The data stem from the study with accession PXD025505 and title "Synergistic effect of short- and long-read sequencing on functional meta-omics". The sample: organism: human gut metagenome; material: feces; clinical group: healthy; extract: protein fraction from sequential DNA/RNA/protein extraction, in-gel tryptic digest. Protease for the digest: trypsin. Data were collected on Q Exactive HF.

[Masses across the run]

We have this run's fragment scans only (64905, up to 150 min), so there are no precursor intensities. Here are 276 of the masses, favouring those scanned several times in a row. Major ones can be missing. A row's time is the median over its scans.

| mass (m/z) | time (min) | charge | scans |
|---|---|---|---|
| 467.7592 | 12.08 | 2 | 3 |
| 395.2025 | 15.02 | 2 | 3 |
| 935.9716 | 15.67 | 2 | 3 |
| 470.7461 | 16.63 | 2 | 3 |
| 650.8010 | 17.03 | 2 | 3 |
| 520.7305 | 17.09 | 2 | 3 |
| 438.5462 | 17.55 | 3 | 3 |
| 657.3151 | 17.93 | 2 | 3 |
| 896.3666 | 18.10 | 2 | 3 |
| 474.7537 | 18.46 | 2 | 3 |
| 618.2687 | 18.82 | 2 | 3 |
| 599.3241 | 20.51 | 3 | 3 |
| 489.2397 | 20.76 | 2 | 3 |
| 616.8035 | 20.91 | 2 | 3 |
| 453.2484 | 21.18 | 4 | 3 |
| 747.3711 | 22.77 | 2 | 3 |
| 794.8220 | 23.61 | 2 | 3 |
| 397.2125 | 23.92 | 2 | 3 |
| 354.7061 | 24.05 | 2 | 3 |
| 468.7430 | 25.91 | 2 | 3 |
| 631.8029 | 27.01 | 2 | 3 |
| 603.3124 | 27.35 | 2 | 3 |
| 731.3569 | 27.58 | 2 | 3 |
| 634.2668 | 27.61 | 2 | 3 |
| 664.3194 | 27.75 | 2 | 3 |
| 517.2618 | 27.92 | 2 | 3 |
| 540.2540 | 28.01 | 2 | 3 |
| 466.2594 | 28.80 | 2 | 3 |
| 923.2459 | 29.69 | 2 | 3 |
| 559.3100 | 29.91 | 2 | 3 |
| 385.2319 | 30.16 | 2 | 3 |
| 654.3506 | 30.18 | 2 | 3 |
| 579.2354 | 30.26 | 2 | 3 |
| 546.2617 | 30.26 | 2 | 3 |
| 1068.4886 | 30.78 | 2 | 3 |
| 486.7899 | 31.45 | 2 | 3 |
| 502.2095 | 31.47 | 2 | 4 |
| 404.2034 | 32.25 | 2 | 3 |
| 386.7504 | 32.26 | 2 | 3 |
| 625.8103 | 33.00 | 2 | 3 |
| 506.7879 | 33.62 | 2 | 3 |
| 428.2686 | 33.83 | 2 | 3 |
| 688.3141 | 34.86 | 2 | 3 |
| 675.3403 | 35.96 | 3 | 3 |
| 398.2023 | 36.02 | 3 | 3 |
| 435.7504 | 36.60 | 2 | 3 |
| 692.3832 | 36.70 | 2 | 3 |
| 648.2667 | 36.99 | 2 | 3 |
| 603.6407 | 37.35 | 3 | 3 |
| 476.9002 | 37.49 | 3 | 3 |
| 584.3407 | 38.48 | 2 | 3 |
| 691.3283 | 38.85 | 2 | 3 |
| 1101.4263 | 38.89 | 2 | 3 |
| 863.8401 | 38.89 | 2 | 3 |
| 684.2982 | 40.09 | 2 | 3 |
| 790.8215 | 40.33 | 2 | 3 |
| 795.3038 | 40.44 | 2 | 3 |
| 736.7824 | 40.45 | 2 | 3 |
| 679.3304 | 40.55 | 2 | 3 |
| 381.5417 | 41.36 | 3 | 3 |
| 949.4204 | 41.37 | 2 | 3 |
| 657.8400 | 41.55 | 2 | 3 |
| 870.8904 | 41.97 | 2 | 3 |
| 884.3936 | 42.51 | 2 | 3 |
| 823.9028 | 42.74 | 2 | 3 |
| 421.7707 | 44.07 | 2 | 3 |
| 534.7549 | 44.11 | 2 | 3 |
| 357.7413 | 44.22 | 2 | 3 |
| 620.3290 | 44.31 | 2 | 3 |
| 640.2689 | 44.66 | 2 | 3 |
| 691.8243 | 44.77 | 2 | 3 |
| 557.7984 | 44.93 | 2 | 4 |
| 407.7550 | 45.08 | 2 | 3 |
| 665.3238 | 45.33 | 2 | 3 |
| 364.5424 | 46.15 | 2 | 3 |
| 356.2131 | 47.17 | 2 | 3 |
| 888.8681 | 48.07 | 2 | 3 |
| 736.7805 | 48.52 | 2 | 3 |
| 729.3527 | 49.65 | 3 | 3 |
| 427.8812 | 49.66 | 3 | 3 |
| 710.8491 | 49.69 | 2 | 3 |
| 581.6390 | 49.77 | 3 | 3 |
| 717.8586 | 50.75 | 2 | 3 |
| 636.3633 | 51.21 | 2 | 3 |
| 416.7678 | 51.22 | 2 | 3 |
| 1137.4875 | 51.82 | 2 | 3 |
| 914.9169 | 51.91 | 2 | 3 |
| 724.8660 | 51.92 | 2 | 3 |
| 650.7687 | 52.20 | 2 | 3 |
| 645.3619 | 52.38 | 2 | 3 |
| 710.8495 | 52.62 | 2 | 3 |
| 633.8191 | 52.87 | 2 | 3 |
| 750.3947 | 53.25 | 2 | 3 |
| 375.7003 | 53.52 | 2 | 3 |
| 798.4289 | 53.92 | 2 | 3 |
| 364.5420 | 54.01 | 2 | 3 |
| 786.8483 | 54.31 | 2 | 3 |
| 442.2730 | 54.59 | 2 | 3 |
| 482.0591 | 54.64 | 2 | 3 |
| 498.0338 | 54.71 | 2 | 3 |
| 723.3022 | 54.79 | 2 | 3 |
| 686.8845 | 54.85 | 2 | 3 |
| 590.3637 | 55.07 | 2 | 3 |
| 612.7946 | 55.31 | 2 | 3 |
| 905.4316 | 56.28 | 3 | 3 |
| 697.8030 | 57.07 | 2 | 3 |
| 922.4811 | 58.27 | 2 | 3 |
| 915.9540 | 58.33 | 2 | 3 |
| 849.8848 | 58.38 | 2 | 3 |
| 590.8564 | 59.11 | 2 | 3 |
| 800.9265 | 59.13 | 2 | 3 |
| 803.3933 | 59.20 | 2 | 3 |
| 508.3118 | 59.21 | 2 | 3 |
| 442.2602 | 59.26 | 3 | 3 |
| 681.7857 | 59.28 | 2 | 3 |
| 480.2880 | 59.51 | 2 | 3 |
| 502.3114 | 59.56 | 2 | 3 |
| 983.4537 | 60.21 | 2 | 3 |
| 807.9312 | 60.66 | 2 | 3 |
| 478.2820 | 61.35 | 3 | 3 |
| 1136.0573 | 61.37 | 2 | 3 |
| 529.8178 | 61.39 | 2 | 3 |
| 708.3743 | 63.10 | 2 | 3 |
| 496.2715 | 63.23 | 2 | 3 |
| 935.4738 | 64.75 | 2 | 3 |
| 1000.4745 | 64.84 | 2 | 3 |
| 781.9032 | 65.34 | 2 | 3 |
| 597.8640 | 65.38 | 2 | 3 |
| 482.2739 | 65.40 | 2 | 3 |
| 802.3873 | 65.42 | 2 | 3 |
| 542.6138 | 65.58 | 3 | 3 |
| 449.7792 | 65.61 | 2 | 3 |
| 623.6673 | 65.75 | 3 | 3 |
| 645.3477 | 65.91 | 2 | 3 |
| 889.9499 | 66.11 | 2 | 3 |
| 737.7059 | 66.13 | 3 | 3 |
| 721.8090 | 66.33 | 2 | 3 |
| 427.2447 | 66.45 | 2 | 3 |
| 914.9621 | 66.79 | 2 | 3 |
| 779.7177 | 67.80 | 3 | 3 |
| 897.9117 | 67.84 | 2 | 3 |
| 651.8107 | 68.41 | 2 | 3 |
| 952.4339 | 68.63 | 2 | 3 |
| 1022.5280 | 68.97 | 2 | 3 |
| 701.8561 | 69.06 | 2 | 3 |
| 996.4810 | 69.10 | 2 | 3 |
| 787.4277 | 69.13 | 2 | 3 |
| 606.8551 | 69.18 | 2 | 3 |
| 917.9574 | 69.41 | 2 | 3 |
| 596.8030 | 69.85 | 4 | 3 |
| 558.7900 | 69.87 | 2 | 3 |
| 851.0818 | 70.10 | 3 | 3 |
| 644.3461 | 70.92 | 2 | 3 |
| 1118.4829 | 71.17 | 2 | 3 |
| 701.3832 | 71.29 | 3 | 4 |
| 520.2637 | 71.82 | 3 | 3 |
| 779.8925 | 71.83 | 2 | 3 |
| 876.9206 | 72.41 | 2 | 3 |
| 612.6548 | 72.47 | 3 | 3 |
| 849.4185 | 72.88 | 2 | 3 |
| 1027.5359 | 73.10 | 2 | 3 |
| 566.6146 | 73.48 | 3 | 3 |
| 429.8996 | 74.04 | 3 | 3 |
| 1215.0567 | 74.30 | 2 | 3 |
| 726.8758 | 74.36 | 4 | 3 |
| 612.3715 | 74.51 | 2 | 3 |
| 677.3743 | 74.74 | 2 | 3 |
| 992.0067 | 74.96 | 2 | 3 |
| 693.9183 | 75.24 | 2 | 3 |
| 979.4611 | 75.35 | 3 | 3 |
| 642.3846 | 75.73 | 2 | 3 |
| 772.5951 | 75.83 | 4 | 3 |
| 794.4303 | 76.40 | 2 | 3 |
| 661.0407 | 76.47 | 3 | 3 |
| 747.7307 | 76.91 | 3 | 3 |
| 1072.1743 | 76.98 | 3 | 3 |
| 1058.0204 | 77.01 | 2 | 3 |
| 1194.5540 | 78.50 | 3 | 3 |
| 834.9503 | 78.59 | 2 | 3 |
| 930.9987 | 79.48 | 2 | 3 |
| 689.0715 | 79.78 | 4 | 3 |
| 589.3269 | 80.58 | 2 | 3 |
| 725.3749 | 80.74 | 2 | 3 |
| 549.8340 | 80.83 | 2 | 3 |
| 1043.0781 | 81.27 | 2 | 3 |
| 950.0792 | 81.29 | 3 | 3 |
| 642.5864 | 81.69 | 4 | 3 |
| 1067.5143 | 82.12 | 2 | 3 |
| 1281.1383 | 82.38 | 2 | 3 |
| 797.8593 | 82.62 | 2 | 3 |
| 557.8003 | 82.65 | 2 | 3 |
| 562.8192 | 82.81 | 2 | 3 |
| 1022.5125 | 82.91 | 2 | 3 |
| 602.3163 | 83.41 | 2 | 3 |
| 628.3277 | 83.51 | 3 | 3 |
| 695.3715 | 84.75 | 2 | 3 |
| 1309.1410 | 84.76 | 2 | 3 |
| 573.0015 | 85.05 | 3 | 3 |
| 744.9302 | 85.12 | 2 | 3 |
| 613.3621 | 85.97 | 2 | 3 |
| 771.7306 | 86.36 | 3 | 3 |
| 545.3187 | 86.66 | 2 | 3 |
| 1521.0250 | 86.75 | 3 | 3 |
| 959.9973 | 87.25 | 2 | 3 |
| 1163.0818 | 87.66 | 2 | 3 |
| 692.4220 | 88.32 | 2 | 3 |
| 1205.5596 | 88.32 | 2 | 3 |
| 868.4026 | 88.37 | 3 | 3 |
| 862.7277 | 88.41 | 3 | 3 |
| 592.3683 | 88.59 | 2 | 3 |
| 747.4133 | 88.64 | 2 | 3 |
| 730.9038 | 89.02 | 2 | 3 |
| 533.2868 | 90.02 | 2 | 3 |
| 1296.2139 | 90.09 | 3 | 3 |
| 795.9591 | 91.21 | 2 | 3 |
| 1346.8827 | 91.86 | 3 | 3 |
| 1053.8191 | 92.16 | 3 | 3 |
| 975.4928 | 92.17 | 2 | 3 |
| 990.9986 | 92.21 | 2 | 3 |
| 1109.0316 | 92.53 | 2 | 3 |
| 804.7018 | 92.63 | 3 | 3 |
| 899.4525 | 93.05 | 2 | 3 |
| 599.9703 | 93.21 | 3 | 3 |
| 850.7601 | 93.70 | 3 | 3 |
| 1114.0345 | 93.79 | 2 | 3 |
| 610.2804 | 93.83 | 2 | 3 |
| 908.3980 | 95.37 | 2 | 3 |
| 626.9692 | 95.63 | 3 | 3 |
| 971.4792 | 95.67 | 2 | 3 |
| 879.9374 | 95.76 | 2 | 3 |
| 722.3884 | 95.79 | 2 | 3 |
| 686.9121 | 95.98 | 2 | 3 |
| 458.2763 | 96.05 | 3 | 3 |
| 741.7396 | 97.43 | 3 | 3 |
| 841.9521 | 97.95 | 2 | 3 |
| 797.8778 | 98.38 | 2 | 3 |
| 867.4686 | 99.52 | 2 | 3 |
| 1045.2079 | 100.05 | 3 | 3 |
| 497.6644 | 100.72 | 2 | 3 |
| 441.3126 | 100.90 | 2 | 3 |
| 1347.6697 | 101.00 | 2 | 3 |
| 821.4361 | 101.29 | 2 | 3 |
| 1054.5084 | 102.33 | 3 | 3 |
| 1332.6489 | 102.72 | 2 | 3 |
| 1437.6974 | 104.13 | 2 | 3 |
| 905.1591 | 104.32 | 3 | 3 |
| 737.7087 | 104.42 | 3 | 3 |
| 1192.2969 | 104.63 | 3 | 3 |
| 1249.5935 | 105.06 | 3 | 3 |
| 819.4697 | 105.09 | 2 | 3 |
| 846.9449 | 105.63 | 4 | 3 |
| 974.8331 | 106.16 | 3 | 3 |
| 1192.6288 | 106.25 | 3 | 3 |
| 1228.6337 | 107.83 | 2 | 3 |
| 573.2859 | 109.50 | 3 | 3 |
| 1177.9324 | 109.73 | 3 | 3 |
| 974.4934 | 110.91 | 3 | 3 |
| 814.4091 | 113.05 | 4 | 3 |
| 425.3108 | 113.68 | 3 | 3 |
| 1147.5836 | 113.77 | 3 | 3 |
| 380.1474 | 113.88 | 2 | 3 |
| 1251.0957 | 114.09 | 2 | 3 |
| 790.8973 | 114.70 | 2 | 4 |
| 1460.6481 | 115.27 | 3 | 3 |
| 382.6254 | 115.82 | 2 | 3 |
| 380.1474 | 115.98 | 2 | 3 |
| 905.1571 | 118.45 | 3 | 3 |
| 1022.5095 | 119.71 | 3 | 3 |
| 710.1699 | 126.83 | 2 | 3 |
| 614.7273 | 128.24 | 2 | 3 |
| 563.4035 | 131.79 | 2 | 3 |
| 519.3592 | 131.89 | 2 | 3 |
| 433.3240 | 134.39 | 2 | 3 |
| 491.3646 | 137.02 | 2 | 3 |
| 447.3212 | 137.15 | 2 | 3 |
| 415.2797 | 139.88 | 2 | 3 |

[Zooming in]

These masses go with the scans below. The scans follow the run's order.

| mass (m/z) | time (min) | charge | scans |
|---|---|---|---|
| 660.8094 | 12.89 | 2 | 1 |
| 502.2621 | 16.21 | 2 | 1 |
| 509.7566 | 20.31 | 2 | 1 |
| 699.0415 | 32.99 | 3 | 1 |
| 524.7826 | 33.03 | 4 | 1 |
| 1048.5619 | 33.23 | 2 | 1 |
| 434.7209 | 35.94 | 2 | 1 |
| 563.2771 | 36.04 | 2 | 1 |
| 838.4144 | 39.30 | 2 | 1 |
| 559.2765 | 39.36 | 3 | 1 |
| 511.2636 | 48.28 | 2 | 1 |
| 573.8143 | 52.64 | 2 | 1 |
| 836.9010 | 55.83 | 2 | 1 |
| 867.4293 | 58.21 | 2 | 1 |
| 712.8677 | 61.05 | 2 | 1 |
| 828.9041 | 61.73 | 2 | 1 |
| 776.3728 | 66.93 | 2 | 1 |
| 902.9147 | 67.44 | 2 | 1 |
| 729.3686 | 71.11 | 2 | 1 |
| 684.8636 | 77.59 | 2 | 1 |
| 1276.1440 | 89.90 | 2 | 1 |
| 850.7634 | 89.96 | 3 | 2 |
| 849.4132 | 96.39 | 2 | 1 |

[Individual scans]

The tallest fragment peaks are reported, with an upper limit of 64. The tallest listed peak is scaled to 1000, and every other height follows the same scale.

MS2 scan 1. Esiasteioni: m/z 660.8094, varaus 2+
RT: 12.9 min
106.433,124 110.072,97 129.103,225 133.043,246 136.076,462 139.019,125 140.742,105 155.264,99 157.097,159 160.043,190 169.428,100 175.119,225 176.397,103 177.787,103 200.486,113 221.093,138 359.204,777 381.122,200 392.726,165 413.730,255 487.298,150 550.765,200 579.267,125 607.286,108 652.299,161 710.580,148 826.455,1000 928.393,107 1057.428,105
Peak annotations: y1 +R = 175.119; y3 +PS = 359.204; y4 +K = 487.298; y7 +PNQ = 826.455; y7++ = 413.730; y9++ +C[+57.0215]N = 550.765; y10++ +G = 579.267; b2 +YG = 221.093; b3 +C[+57.0215] = 381.122; p-NH3++ = 652.299; imm. C(cam) = 133.043; imm. Y = 136.076
Rank 1: YGC[+57.0215]NPNQKPSR [confident, 99%]

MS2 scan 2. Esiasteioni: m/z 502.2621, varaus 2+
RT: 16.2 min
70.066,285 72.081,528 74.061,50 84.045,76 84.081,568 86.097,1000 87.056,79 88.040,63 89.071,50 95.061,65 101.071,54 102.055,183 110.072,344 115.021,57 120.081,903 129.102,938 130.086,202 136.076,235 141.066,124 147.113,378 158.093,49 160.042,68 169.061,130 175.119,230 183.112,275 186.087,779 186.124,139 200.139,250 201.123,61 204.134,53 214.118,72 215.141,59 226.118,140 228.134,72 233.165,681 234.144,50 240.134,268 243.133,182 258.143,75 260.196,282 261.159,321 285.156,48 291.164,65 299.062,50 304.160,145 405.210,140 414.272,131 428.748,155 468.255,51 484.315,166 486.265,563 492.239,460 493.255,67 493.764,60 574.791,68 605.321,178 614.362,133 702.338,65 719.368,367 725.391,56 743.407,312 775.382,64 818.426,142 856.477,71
Peak annotations: y1 +K = 147.113; y2 +S = 234.144; y3 +G = 291.164; y5 +GG = 405.210; y6 +S = 492.239; y7 +I = 605.321; y8 +N = 719.368; y9 +V = 818.426; b2 +AN = 186.087; b3 +V = 285.156; y1-H2O = 129.102; y1-NH3 = 130.086; y8-NH3 = 702.338; b2-NH3 = 169.061; a2 = 158.093; p-H2O++ = 493.255; internal ISG-H2O = 240.134; internal ISG = 258.143; imm. V = 72.081; imm. K-NH3 = 84.081; imm. L/I = 86.097; imm. N = 87.056
Rank 1: ANVNISGGGSK [confident, 99%]

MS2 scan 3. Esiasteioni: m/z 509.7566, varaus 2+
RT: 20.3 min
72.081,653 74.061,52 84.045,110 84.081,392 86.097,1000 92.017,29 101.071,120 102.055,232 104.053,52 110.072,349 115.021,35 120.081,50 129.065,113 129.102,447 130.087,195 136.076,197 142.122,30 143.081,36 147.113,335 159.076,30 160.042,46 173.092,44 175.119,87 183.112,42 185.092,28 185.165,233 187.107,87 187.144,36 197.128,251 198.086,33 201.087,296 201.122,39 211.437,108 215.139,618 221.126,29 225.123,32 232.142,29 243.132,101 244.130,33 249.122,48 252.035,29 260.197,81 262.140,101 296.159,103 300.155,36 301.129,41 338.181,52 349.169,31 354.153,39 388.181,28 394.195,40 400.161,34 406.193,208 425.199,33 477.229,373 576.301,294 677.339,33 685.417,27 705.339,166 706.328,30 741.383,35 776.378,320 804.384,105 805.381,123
Peak annotations: y1 +K = 147.113; y2 +D = 262.140; y3 +S = 349.169; y4 +G = 406.193; y5 +A = 477.229; y6 +V = 576.301; y7 +E = 705.339; y8 +A = 776.378; b2 +EI = 243.132; y1-H2O = 129.102; y1-NH3 = 130.087; y2-H2O = 244.130; y4-H2O = 388.181; b2-H2O = 225.123; b3-H2O = 296.159; b4-H2O = 425.199; a1 = 102.055; a2 = 215.139; internal AG-CO = 101.071; internal AG = 129.065; internal AE-CO = 173.092; internal AE = 201.087; internal AEV = 300.155; imm. V = 72.081; imm. E-H2O = 84.045; imm. K-NH3 = 84.081; imm. L/I = 86.097
Rank 1: EIAEVAGSDK [confident, 99%]

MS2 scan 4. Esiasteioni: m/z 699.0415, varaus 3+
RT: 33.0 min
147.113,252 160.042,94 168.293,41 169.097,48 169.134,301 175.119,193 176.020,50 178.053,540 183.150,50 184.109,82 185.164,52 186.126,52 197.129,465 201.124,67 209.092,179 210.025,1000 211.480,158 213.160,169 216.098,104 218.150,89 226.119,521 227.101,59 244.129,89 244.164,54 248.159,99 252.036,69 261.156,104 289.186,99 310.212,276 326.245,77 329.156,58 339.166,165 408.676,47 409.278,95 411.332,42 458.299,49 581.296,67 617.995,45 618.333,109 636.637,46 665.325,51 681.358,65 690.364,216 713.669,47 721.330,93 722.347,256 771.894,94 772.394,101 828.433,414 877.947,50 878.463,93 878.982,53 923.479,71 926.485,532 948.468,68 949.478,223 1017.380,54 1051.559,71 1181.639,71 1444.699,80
Peak annotations: y1 +K = 147.113; y2 +A = 218.150; y3 +A = 289.186; y5 +YE = 581.296; y8 +DKV = 923.479; y9 +K = 1051.559; y12++ +YND = 722.347; y13++ +V = 771.894; y14++ +I = 828.433; y16++ +PV = 926.485; y16+++ = 617.995; b2 +DK = 244.129; y2-NH3 = 201.124; b2-H2O = 226.119; b2-NH3 = 227.101; internal PVI = 310.212; internal PVIV = 409.278; y13++ M+1 = 772.394
Rank 1: DKPVIVYNDKDKVYEAAK [confident, 99%]

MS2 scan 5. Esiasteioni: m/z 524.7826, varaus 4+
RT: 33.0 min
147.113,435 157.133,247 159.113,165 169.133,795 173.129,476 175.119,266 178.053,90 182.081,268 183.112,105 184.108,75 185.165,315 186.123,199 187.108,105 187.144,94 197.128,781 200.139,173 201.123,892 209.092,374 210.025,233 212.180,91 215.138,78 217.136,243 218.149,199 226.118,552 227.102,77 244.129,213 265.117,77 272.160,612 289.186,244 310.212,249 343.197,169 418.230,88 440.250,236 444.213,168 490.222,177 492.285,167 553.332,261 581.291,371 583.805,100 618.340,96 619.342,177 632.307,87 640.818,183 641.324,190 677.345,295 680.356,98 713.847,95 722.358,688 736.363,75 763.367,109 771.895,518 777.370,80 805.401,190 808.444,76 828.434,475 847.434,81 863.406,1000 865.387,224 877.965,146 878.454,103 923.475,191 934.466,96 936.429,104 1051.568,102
Peak annotations: y1 +K = 147.113; y2 +A = 218.149; y3 +A = 289.186; y4 +E = 418.230; y5 +Y = 581.291; y6 +V = 680.356; y7 +K = 808.444; y8 +D = 923.475; y9 +K = 1051.568; y10++ +D = 583.805; y11++ +N = 640.818; y12++ +Y = 722.358; y13++ +V = 771.895; y14++ +I = 828.434; y15++ +V = 877.965; b2 +DK = 244.129; b4 +PV = 440.250; b5 +I = 553.332; y2-H2O = 200.139; y2-NH3 = 201.123; y3-NH3 = 272.160; y11-NH3++ = 632.307; y12-NH3++ = 713.847; y13-NH3++ = 763.367; b2-H2O = 226.118; b2-NH3 = 227.102; internal PV-CO = 169.133; internal PV = 197.128; internal PVI = 310.212; internal DKV = 343.197; y11++ M+1 = 641.324
Rank 1: DKPVIVYNDKDKVYEAAK at M+1 [confident, 99%]

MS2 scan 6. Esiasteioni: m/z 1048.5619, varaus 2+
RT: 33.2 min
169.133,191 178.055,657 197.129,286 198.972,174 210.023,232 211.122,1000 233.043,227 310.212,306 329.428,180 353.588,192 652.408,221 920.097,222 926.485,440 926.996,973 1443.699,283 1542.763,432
Peak annotations: y12 = 1443.699; y13 +V = 1542.763; y16++ +PVI = 926.485; b6 = 652.408; internal PVI = 310.212
Rank 1: DKPVIVYNDKDKVYEAAK at M+1 [possible, 60%] / something unlisted [possible, 40%]

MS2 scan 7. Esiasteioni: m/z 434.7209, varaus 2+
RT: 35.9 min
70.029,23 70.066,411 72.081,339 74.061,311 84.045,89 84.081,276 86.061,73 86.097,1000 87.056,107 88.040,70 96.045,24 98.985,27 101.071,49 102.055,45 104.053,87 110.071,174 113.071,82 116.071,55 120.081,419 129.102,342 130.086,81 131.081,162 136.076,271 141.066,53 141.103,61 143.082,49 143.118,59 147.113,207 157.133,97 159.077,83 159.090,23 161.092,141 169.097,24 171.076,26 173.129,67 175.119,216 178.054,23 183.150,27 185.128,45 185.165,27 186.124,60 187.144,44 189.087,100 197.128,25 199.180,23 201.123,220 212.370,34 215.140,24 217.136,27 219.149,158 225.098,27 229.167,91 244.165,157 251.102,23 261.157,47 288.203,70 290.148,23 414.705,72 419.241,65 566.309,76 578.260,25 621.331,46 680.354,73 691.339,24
Peak annotations: y1 +R = 175.119; y2 +I = 288.203; y3 +M = 419.241; y4 +F = 566.309; y5 +N = 680.354; b2 +TS = 189.087; b2-H2O = 171.076; a1 = 74.061; a2 = 161.092; imm. L/I = 86.097; imm. N = 87.056; imm. M = 104.053; imm. F = 120.081
Rank 1: TSNFMIR [confident, 98%]

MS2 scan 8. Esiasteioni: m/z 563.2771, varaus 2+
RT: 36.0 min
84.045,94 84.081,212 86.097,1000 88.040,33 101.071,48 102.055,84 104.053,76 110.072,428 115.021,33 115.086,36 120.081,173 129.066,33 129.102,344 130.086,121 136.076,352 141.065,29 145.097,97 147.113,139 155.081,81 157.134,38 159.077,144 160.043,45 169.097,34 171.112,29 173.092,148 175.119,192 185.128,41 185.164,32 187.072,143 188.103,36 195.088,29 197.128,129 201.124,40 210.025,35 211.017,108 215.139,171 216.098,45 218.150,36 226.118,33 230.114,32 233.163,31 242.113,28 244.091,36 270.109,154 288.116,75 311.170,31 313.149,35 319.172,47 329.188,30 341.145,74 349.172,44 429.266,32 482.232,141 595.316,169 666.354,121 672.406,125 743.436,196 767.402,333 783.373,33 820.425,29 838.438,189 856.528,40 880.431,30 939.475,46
Peak annotations: y1 +R = 175.119; y3 +GS = 319.172; y4 +Y = 482.232; y5 +L = 595.316; y6 +A = 666.354; y7 +T = 767.402; y8 +A = 838.438; y9 +T = 939.475; b2 +DA = 187.072; b3 +T = 288.116; y8-H2O = 820.425; b3-H2O = 270.109; b4-H2O = 341.145; a1 = 88.040; a2 = 159.077; internal AT-CO = 145.097; internal AT-H2O = 155.081; internal AL-CO = 157.134; internal AT = 173.092; internal AL = 185.128; imm. L/I = 86.097; imm. Y = 136.076
Rank 1: DATATALYGSR [probable, 90%]

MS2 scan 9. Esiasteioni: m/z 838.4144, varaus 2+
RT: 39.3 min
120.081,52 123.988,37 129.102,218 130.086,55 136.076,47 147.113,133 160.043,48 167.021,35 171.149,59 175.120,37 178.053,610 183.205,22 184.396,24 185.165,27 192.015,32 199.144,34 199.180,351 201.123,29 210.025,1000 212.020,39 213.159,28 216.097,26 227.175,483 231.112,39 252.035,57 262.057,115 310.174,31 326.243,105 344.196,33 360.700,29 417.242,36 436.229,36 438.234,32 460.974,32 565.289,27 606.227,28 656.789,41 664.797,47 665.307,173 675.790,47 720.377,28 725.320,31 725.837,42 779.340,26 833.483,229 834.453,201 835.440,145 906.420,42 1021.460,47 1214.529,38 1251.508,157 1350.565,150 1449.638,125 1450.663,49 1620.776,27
Peak annotations: y1 +K = 147.113; y8 = 906.420; y9 +D = 1021.460; y11 +DD = 1251.508; y12 +V = 1350.565; y12++ = 675.790; y13 +V = 1449.638; y13++ = 725.320; b2 +II = 227.175; b3 +V = 326.243; y1-H2O = 129.102; y1-NH3 = 130.086; a2 = 199.180
Rank 1: IIVVDDDAANDEMKK [probable, 90%]

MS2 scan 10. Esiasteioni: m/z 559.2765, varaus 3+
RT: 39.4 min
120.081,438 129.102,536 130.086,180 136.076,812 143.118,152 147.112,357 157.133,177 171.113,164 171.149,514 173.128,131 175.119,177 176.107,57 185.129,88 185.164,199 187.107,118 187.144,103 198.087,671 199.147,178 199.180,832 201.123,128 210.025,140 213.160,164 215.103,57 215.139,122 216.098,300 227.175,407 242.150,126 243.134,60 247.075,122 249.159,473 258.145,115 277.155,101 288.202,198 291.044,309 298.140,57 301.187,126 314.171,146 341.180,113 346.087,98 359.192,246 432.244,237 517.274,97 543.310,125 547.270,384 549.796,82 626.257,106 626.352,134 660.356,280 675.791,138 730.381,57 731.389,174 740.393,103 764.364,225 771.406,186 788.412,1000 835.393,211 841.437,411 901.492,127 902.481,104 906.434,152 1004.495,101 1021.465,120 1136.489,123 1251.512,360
The same neutral mass as scan 9, at another charge and at about the same time. Recurring here: that scan's b2, y1, y8, y9, y11 and y12++.
Peak annotations: y1 +K = 147.112; y6 = 764.364; y7 +A = 835.393; y8 +A = 906.434; y9 +D = 1021.465; y10 +D = 1136.489; y11 +D = 1251.512; y11++ = 626.257; y12++ +V = 675.791; b2 +II = 227.175; b8 = 841.437; y1-H2O = 129.102; y1-NH3 = 130.086; y4-H2O = 517.274; a2 = 199.180; internal VVD = 314.171; internal DDD = 346.087
Rank 1: IIVVDDDAANDEMKK [confident, 99%]

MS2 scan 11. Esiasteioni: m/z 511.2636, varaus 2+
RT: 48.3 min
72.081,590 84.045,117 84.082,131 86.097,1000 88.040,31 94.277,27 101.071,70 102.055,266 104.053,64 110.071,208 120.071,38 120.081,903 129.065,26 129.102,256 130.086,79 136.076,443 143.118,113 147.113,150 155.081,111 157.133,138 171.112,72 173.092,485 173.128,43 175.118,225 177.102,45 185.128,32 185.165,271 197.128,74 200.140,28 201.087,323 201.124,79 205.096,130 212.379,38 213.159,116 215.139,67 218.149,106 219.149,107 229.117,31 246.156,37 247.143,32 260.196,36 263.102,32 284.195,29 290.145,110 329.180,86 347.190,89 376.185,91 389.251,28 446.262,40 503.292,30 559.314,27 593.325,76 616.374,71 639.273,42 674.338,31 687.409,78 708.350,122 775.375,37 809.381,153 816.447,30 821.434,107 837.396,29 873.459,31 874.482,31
Peak annotations: y1 +K = 147.113; y2 +A = 218.149; y3 +E = 347.190; y4 +V = 446.262; y5 +F = 593.325; y6 +D = 708.350; y7 +L = 821.434; b2 +AE = 201.087; y1-H2O = 129.102; y1-NH3 = 130.086; y2-H2O = 200.140; y2-NH3 = 201.124; y3-H2O = 329.180; a2 = 173.092; internal FV-CO = 219.149; internal LD = 229.117; internal FV = 247.143; internal DF = 263.102; internal LDF = 376.185; imm. V = 72.081; imm. E-H2O = 84.045; imm. K-NH3 = 84.082; imm. L/I = 86.097; imm. D = 88.040; imm. E = 102.055; imm. F = 120.081
Rank 1: AELDFVEAK [confident, 99%]

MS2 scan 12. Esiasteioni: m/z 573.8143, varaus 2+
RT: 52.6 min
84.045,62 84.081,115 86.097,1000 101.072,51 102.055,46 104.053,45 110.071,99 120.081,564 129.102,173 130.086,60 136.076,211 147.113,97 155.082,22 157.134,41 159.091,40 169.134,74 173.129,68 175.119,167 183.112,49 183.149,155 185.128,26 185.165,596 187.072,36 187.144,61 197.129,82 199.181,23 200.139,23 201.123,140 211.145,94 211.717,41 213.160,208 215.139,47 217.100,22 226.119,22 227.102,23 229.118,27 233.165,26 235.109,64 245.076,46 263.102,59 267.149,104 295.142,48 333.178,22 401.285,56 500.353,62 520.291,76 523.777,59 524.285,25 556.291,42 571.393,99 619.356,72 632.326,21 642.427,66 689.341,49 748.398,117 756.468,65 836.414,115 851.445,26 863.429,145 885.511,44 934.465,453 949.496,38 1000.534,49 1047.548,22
Peak annotations: y1 +R = 175.119; y4 +TIM = 520.291; y5 +V = 619.356; y6 +E = 748.398; y7 +D = 863.429; y8 +A = 934.465; y9 +I = 1047.548; y9++ = 524.285; b2 +VI = 213.160; a2 = 185.165; internal IA-CO = 157.134; internal VT-CO = 173.129; internal VT-H2O = 183.112; internal IA = 185.128; internal AD = 187.072; internal TI-CO = 187.144; internal TI-H2O = 197.129; internal VT = 201.123; internal TI = 215.139; internal EV = 229.118; internal DE = 245.076; imm. E-H2O = 84.045; imm. L/I = 86.097; imm. E = 102.055; imm. M = 104.053
Rank 1: VIADEVTIMR [confident, 99%]

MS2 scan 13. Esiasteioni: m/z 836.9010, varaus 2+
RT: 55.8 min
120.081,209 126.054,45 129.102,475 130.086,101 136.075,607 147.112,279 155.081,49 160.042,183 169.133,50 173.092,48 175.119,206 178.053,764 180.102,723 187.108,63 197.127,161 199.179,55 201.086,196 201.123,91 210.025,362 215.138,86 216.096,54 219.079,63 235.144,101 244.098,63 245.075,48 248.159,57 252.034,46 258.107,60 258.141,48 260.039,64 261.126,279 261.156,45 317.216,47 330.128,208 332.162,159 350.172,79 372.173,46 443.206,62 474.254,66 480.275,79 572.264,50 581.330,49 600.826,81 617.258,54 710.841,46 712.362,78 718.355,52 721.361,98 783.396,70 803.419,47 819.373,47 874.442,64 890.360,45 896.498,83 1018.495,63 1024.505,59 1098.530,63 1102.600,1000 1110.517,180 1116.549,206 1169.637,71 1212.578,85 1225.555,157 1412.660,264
Peak annotations: y1 +K = 147.112; y3 +AV = 317.216; y4 +Y = 480.275; y5 +T = 581.330; y6 +M = 712.362; y7 +A = 783.396; y8 +L = 896.498; y10 +SD = 1098.530; y11 +N = 1212.578; y13 +AE = 1412.660; b2 +LM[+15.9949] = 261.126; b3 +A = 332.162; y1-H2O = 129.102; y1-NH3 = 130.086; b2-CH4SO = 197.127; imm. Y = 136.075
Rank 1: LM[+15.9949]AENSDLAMTYAVK [confident, 99%]

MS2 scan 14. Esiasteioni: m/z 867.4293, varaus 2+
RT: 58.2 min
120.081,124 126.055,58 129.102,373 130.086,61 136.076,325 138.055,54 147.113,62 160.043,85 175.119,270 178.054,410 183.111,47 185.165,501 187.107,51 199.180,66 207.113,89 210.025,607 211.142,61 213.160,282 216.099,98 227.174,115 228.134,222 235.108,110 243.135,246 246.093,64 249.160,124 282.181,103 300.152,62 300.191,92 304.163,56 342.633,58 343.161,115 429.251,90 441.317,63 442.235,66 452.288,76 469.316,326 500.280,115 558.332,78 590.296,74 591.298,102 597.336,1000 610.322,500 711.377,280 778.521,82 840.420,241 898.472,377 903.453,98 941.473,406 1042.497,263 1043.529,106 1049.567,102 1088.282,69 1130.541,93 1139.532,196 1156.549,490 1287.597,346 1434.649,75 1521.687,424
Peak annotations: y1 +R = 175.119; y2 +E = 304.163; y4 +PV = 500.280; y5 +P = 597.336; y6 +N = 711.377; y7 +E = 840.420; y8 +T = 941.473; y9 +T = 1042.497; y10 +N = 1156.549; y11 +M = 1287.597; y12 +F = 1434.649; y13 +S = 1521.687; b2 +IV = 213.160; b3 +S = 300.191; y10-NH3 = 1139.532; b3-H2O = 282.181; b4-H2O = 429.251; a2 = 185.165; internal VS = 187.107; internal SF-CO = 207.113; internal NT = 216.099; internal SF = 235.108; internal MN = 246.093; imm. F = 120.081
Rank 1: IVSFMNTTENPPVER [confident, 99%]

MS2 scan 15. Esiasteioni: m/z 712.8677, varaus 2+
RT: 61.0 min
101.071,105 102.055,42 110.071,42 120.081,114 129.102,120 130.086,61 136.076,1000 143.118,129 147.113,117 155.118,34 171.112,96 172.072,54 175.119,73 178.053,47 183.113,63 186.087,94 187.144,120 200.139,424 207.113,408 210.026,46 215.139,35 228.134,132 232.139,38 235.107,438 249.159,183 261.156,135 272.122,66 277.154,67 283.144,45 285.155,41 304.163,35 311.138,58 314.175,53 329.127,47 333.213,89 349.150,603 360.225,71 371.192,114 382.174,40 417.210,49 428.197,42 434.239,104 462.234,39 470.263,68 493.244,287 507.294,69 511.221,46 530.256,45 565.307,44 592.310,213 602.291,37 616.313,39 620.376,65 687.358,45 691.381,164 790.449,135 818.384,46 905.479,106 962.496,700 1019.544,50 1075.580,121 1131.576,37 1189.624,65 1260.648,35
Peak annotations: y1 +K = 147.113; y3 +SV = 333.213; y4 +C[+57.0215] = 493.244; y5 +V = 592.310; y6 +V = 691.381; y7 +V = 790.449; y8 +D = 905.479; y9 +G = 962.496; y10 +I = 1075.580; y11 +N = 1189.624; b2 +YA = 235.107; b3 +N = 349.150; b4 +I = 462.234; y1-H2O = 129.102; y1-NH3 = 130.086; a2 = 207.113; a4 = 434.239; internal IG-CO = 143.118; internal IG = 171.112; internal AN = 186.087; internal NI-CO = 200.139; internal NI = 228.134; internal GDV = 272.122; internal NIG = 285.155; internal GDVV = 371.192; imm. Y = 136.076
Rank 1: YANIGDVVVC[+57.0215]SVK at M+1 [confident, 99%]

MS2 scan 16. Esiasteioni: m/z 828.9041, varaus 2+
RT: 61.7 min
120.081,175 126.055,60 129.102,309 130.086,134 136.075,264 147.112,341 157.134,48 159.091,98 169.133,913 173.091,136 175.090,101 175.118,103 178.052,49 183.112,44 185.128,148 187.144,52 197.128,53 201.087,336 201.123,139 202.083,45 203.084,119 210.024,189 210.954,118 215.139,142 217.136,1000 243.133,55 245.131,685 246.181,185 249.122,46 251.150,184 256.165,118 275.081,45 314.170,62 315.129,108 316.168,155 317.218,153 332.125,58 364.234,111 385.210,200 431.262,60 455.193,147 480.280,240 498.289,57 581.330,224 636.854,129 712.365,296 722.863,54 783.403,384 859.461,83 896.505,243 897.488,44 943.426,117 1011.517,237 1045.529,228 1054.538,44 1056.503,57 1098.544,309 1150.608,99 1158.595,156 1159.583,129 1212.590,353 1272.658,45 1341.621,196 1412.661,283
Against scan 13, this peptide measures about 15.99 Da lighter. The peaks in common include that scan's y3, y4, y5, y6, y7, y10, y11 and y13. Moved by the same mass: scan 13's b2 to 245.131, b3 to 316.168.
Peak annotations: y1 +K = 147.112; y2 +V = 246.181; y3 +A = 317.218; y4 +Y = 480.280; y5 +T = 581.330; y6 +M = 712.365; y7 +A = 783.403; y9 +DL = 1011.517; y10 +S = 1098.544; y11 +N = 1212.590; y12 +E = 1341.621; y13 +A = 1412.661; b2 +LM = 245.131; b3 +A = 316.168; y1-H2O = 129.102; y1-NH3 = 130.086; a2 = 217.136; internal LA-CO = 157.134; internal AE-CO = 173.091; internal MA-CO = 175.090; internal LA = 185.128; internal AE = 201.087; internal NS = 202.083; internal MA = 203.084; internal AEN = 315.129; internal MAE = 332.125; imm. Y = 136.075
Rank 1: LMAENSDLAMTYAVK [confident, 99%]

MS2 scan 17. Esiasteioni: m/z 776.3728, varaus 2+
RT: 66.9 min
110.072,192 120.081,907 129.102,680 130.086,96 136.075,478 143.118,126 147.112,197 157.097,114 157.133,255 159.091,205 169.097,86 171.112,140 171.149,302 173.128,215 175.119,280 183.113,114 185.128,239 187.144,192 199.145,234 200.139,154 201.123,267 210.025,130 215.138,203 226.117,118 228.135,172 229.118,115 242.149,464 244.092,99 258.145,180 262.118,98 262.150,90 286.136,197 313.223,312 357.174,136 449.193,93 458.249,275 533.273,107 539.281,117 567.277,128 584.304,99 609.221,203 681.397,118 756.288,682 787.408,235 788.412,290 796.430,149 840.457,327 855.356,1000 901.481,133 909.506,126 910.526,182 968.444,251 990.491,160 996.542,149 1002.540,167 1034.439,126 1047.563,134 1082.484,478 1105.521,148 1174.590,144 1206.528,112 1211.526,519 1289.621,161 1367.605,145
Peak annotations: y1 +R = 175.119; y3 +C[+57.0215]N = 449.193; y4 +C[+57.0215] = 609.221; y5 +F = 756.288; y6 +V = 855.356; y7 +I = 968.444; y8 +N = 1082.484; y9 +E = 1211.526; y11 +GV = 1367.605; b2 +LA = 185.128; b3 +G = 242.149; b6 +VEN = 584.304; b6-NH3 = 567.277; a2 = 157.133; internal AGV = 228.135; internal ENI = 357.174; imm. F = 120.081
Rank 1: LAGVENIVFC[+57.0215]C[+57.0215]NR [confident, 99%]

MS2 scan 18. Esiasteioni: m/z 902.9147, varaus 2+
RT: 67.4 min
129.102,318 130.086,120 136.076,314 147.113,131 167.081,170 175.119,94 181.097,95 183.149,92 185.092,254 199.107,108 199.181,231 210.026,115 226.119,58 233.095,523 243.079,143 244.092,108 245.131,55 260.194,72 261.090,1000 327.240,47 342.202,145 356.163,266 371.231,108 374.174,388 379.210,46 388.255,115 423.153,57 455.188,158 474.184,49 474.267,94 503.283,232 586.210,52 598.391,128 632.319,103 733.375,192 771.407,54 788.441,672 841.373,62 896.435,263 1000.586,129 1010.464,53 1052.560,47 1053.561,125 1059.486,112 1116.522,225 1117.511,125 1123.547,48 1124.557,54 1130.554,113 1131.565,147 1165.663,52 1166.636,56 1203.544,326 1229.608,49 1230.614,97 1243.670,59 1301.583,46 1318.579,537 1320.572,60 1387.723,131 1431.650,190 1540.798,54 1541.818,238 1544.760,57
Peak annotations: y1 +K = 147.113; y2 +I = 260.194; y3 +Q = 388.255; y4 +D = 503.283; y5 +E = 632.319; y6 +T = 733.375; y7 +Y = 896.435; y8 +Y = 1059.486; y9 +G = 1116.522; y10 +S = 1203.544; y11 +D = 1318.579; y12 +I = 1431.650; y13 +L = 1544.760; b2 +EM = 261.090; b3 +L = 374.174; y1-H2O = 129.102; y1-NH3 = 130.086; y3-NH3 = 371.231; b2-H2O = 243.079; b3-H2O = 356.163; a2 = 233.095; internal DQ = 244.092; internal ML = 245.131; internal LID = 342.202; internal DSGY = 423.153; internal TEDQ = 474.184; imm. Y = 136.076
Rank 1: EMLIDSGYYTEDQIK [probable, 90%]

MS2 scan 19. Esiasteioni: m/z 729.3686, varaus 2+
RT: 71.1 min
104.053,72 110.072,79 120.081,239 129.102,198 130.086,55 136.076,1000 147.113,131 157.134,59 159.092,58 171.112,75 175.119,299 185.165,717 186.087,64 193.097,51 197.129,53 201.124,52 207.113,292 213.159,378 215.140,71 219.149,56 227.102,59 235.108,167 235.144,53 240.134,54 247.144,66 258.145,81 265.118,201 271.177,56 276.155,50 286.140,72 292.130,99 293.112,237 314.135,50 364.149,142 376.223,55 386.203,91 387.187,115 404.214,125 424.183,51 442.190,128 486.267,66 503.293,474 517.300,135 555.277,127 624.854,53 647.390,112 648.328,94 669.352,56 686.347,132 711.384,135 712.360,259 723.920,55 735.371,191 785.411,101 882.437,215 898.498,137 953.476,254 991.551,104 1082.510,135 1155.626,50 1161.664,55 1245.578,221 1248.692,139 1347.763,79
Peak annotations: y1 +K = 147.113; y2 +E = 276.155; y3 +Q = 404.214; y4 +I = 517.300; y6 +SM = 735.371; y7 +F = 882.437; y8 +A = 953.476; y9 +E = 1082.510; y10 +Y = 1245.578; b2 +IV = 213.159; b3 +Y = 376.223; y1-H2O = 129.102; y1-NH3 = 130.086; y2-H2O = 258.145; y3-H2O = 386.203; y3-NH3 = 387.187; a2 = 185.165; internal FS-CO = 207.113; internal FS = 235.108; internal YE-CO = 265.118; internal YE = 293.112; internal YEA = 364.149; imm. M = 104.053; imm. F = 120.081; imm. Y = 136.076
Rank 1: IVYEAFSMIQEK [confident, 99%]

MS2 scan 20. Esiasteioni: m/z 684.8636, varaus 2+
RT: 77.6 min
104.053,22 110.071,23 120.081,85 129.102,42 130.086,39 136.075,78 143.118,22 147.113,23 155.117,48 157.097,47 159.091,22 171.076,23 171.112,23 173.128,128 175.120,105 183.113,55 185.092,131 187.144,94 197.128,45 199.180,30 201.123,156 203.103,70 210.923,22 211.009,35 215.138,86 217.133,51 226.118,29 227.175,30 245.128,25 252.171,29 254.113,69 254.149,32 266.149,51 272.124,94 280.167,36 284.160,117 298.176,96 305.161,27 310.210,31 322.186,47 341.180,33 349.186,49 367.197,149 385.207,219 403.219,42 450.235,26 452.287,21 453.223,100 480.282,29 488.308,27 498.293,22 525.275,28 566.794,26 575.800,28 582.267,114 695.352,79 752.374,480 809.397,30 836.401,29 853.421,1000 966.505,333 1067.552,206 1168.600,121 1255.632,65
Peak annotations: y1 +R = 175.120; y2 +F = 322.186; y3 +M = 453.223; y4 +E = 582.267; y5 +L = 695.352; y6 +G = 752.374; y7 +T = 853.421; y8 +I = 966.505; y9 +T = 1067.552; y10 +T = 1168.600; y11 +S = 1255.632; b2 +LS = 201.123; b4 +TT = 403.219; y2-NH3 = 305.161; y7-NH3 = 836.401; y9-H2O++ = 525.275; y10-H2O++ = 575.800; b2-H2O = 183.113; b3-H2O = 284.160; b4-H2O = 385.207; b5-H2O = 498.293; a2 = 173.128; internal GL-CO = 143.118; internal GL = 171.112; internal TT-H2O = 185.092; internal TI-CO = 187.144; internal TI-H2O = 197.128; internal TT = 203.103; internal TI = 215.138; imm. M = 104.053; imm. F = 120.081
Rank 1: LSTTITGLEMFR [confident, 99%]

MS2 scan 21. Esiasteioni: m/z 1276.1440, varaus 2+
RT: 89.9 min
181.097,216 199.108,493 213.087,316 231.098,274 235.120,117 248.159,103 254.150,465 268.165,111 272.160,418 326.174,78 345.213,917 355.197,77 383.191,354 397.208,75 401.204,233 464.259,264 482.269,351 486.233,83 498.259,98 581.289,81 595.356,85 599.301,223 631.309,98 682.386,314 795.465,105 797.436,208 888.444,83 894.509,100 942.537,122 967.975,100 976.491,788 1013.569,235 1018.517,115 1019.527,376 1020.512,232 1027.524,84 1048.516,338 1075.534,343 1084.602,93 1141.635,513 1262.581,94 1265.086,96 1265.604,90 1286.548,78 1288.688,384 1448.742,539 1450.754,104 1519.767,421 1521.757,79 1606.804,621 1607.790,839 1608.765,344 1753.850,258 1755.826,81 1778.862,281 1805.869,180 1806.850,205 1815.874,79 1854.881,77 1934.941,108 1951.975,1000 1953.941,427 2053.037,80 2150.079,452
Peak annotations: y2 +TK = 248.159; y3 +P = 345.213; y4 +H = 482.269; y5 +L = 595.356; y6 +S = 682.386; y7 +L = 795.465; y8 +F = 942.537; y9 +A = 1013.569; y10 +A = 1084.602; y11 +G = 1141.635; y12 +F = 1288.688; y13 +C[+57.0215] = 1448.742; y14 +A = 1519.767; y15 +S = 1606.804; y16 +F = 1753.850; y18 +PT = 1951.975; y18++ = 976.491; y19 +T = 2053.037; y20 +P = 2150.079; y20++ = 1075.534; b3 +GIT = 272.160; b4 +E = 401.204; b5 +P = 498.259; b6 +T = 599.301; b12 = 1262.581; b16 = 1608.765; b17 +F = 1755.826; y4-H2O = 464.259; y18-NH3 = 1934.941; y18-NH3++ = 967.975; y19-NH3++ = 1018.517; b3-H2O = 254.150; b4-H2O = 383.191; b6-H2O = 581.289; internal PT-H2O = 181.097; internal PT = 199.108; internal TE-H2O = 213.087; internal TE = 231.098; internal HP = 235.120; internal PTPT = 397.208; internal PTPTFS = 631.309
Rank 1: GITEPTPTFSAC[+57.0215]FGAAFLSLHPTK at M+1 [confident, 99%]

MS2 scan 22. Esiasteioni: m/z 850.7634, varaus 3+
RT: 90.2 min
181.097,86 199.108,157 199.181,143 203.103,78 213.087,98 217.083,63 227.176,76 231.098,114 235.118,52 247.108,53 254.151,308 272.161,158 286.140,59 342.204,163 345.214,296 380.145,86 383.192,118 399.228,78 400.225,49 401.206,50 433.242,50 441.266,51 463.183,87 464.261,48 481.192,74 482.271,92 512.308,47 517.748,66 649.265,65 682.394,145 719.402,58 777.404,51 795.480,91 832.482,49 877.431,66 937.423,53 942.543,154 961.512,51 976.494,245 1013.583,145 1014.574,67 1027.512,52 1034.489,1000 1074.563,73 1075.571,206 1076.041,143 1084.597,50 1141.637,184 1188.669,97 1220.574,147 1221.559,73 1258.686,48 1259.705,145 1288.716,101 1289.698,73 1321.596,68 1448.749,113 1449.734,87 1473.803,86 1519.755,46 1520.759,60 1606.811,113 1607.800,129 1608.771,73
Peak annotations: y3 +PTK = 345.214; y4 +H = 482.271; y6 +SL = 682.394; y7 +L = 795.480; y8 +F = 942.543; y9 +A = 1013.583; y10 +A = 1084.597; y11 +G = 1141.637; y12 +F = 1288.716; y13 +C[+57.0215] = 1448.749; y14 +A = 1519.755; y15 +S = 1606.811; y16++ +F = 877.431; y18++ +PT = 976.494; b3 +GIT = 272.161; b4 +E = 401.206; y4-H2O = 464.261; b3-H2O = 254.151; b4-H2O = 383.192; y14 M+1 = 1520.759
Rank 1: GITEPTPTFSAC[+57.0215]FGAAFLSLHPTK [confident, 99%]

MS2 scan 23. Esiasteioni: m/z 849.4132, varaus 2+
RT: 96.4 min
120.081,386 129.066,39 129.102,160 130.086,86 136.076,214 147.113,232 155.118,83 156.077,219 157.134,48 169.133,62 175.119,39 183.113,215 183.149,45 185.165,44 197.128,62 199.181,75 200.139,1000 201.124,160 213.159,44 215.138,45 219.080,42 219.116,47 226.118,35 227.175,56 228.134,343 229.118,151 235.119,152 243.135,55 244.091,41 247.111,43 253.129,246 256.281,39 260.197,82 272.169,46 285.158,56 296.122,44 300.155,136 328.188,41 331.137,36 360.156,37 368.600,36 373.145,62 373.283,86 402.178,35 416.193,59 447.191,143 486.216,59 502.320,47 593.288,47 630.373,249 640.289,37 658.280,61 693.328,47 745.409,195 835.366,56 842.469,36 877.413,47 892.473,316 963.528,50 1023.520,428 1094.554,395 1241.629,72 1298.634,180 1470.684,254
Peak annotations: y1 +K = 147.113; y2 +I = 260.197; y3 +L = 373.283; y4 +E = 502.320; y6 +GA = 630.373; y7 +D = 745.409; y8 +F = 892.473; y9 +M = 1023.520; y10 +A = 1094.554; y11 +F = 1241.629; y12 +G = 1298.634; y14 +GD = 1470.684; b2 +NL = 228.134; b3 +G = 285.158; y1-H2O = 129.102; y1-NH3 = 130.086; b7-NH3 = 658.280; a2 = 200.139; internal GA = 129.066; internal LI-CO = 199.181; internal EL-CO = 215.138; internal LI = 227.175; internal EL = 243.135; internal DGA = 244.091; imm. F = 120.081
Rank 1: NLGDGFAMFDGAELIK [confident, 99%]

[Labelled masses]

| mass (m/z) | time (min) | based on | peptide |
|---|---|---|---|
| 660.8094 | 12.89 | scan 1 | YGC[+57.0215]NPNQKPSR |
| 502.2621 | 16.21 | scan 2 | ANVNISGGGSK |
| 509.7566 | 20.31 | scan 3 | EIAEVAGSDK |
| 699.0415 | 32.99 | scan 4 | DKPVIVYNDKDKVYEAAK |
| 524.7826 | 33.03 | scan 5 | DKPVIVYNDKDKVYEAAK at M+1 |
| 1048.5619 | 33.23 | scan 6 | DKPVIVYNDKDKVYEAAK at M+1 (uncertain) |
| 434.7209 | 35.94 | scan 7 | TSNFMIR |
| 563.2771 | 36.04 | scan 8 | DATATALYGSR |
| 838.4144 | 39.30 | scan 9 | IIVVDDDAANDEMKK |
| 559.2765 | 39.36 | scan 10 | IIVVDDDAANDEMKK |
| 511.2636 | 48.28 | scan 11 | AELDFVEAK |
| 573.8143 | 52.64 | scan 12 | VIADEVTIMR |
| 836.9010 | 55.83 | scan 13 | LM[+15.9949]AENSDLAMTYAVK |
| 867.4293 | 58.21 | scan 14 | IVSFMNTTENPPVER |
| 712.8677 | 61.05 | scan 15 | YANIGDVVVC[+57.0215]SVK at M+1 |
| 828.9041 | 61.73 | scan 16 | LMAENSDLAMTYAVK |
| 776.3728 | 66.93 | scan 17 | LAGVENIVFC[+57.0215]C[+57.0215]NR |
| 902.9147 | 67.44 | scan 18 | EMLIDSGYYTEDQIK |
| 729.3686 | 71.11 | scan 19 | IVYEAFSMIQEK |
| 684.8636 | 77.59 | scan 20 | LSTTITGLEMFR |
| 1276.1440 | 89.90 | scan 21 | GITEPTPTFSAC[+57.0215]FGAAFLSLHPTK at M+1 |
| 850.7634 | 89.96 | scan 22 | GITEPTPTFSAC[+57.0215]FGAAFLSLHPTK |
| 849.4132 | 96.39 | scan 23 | NLGDGFAMFDGAELIK |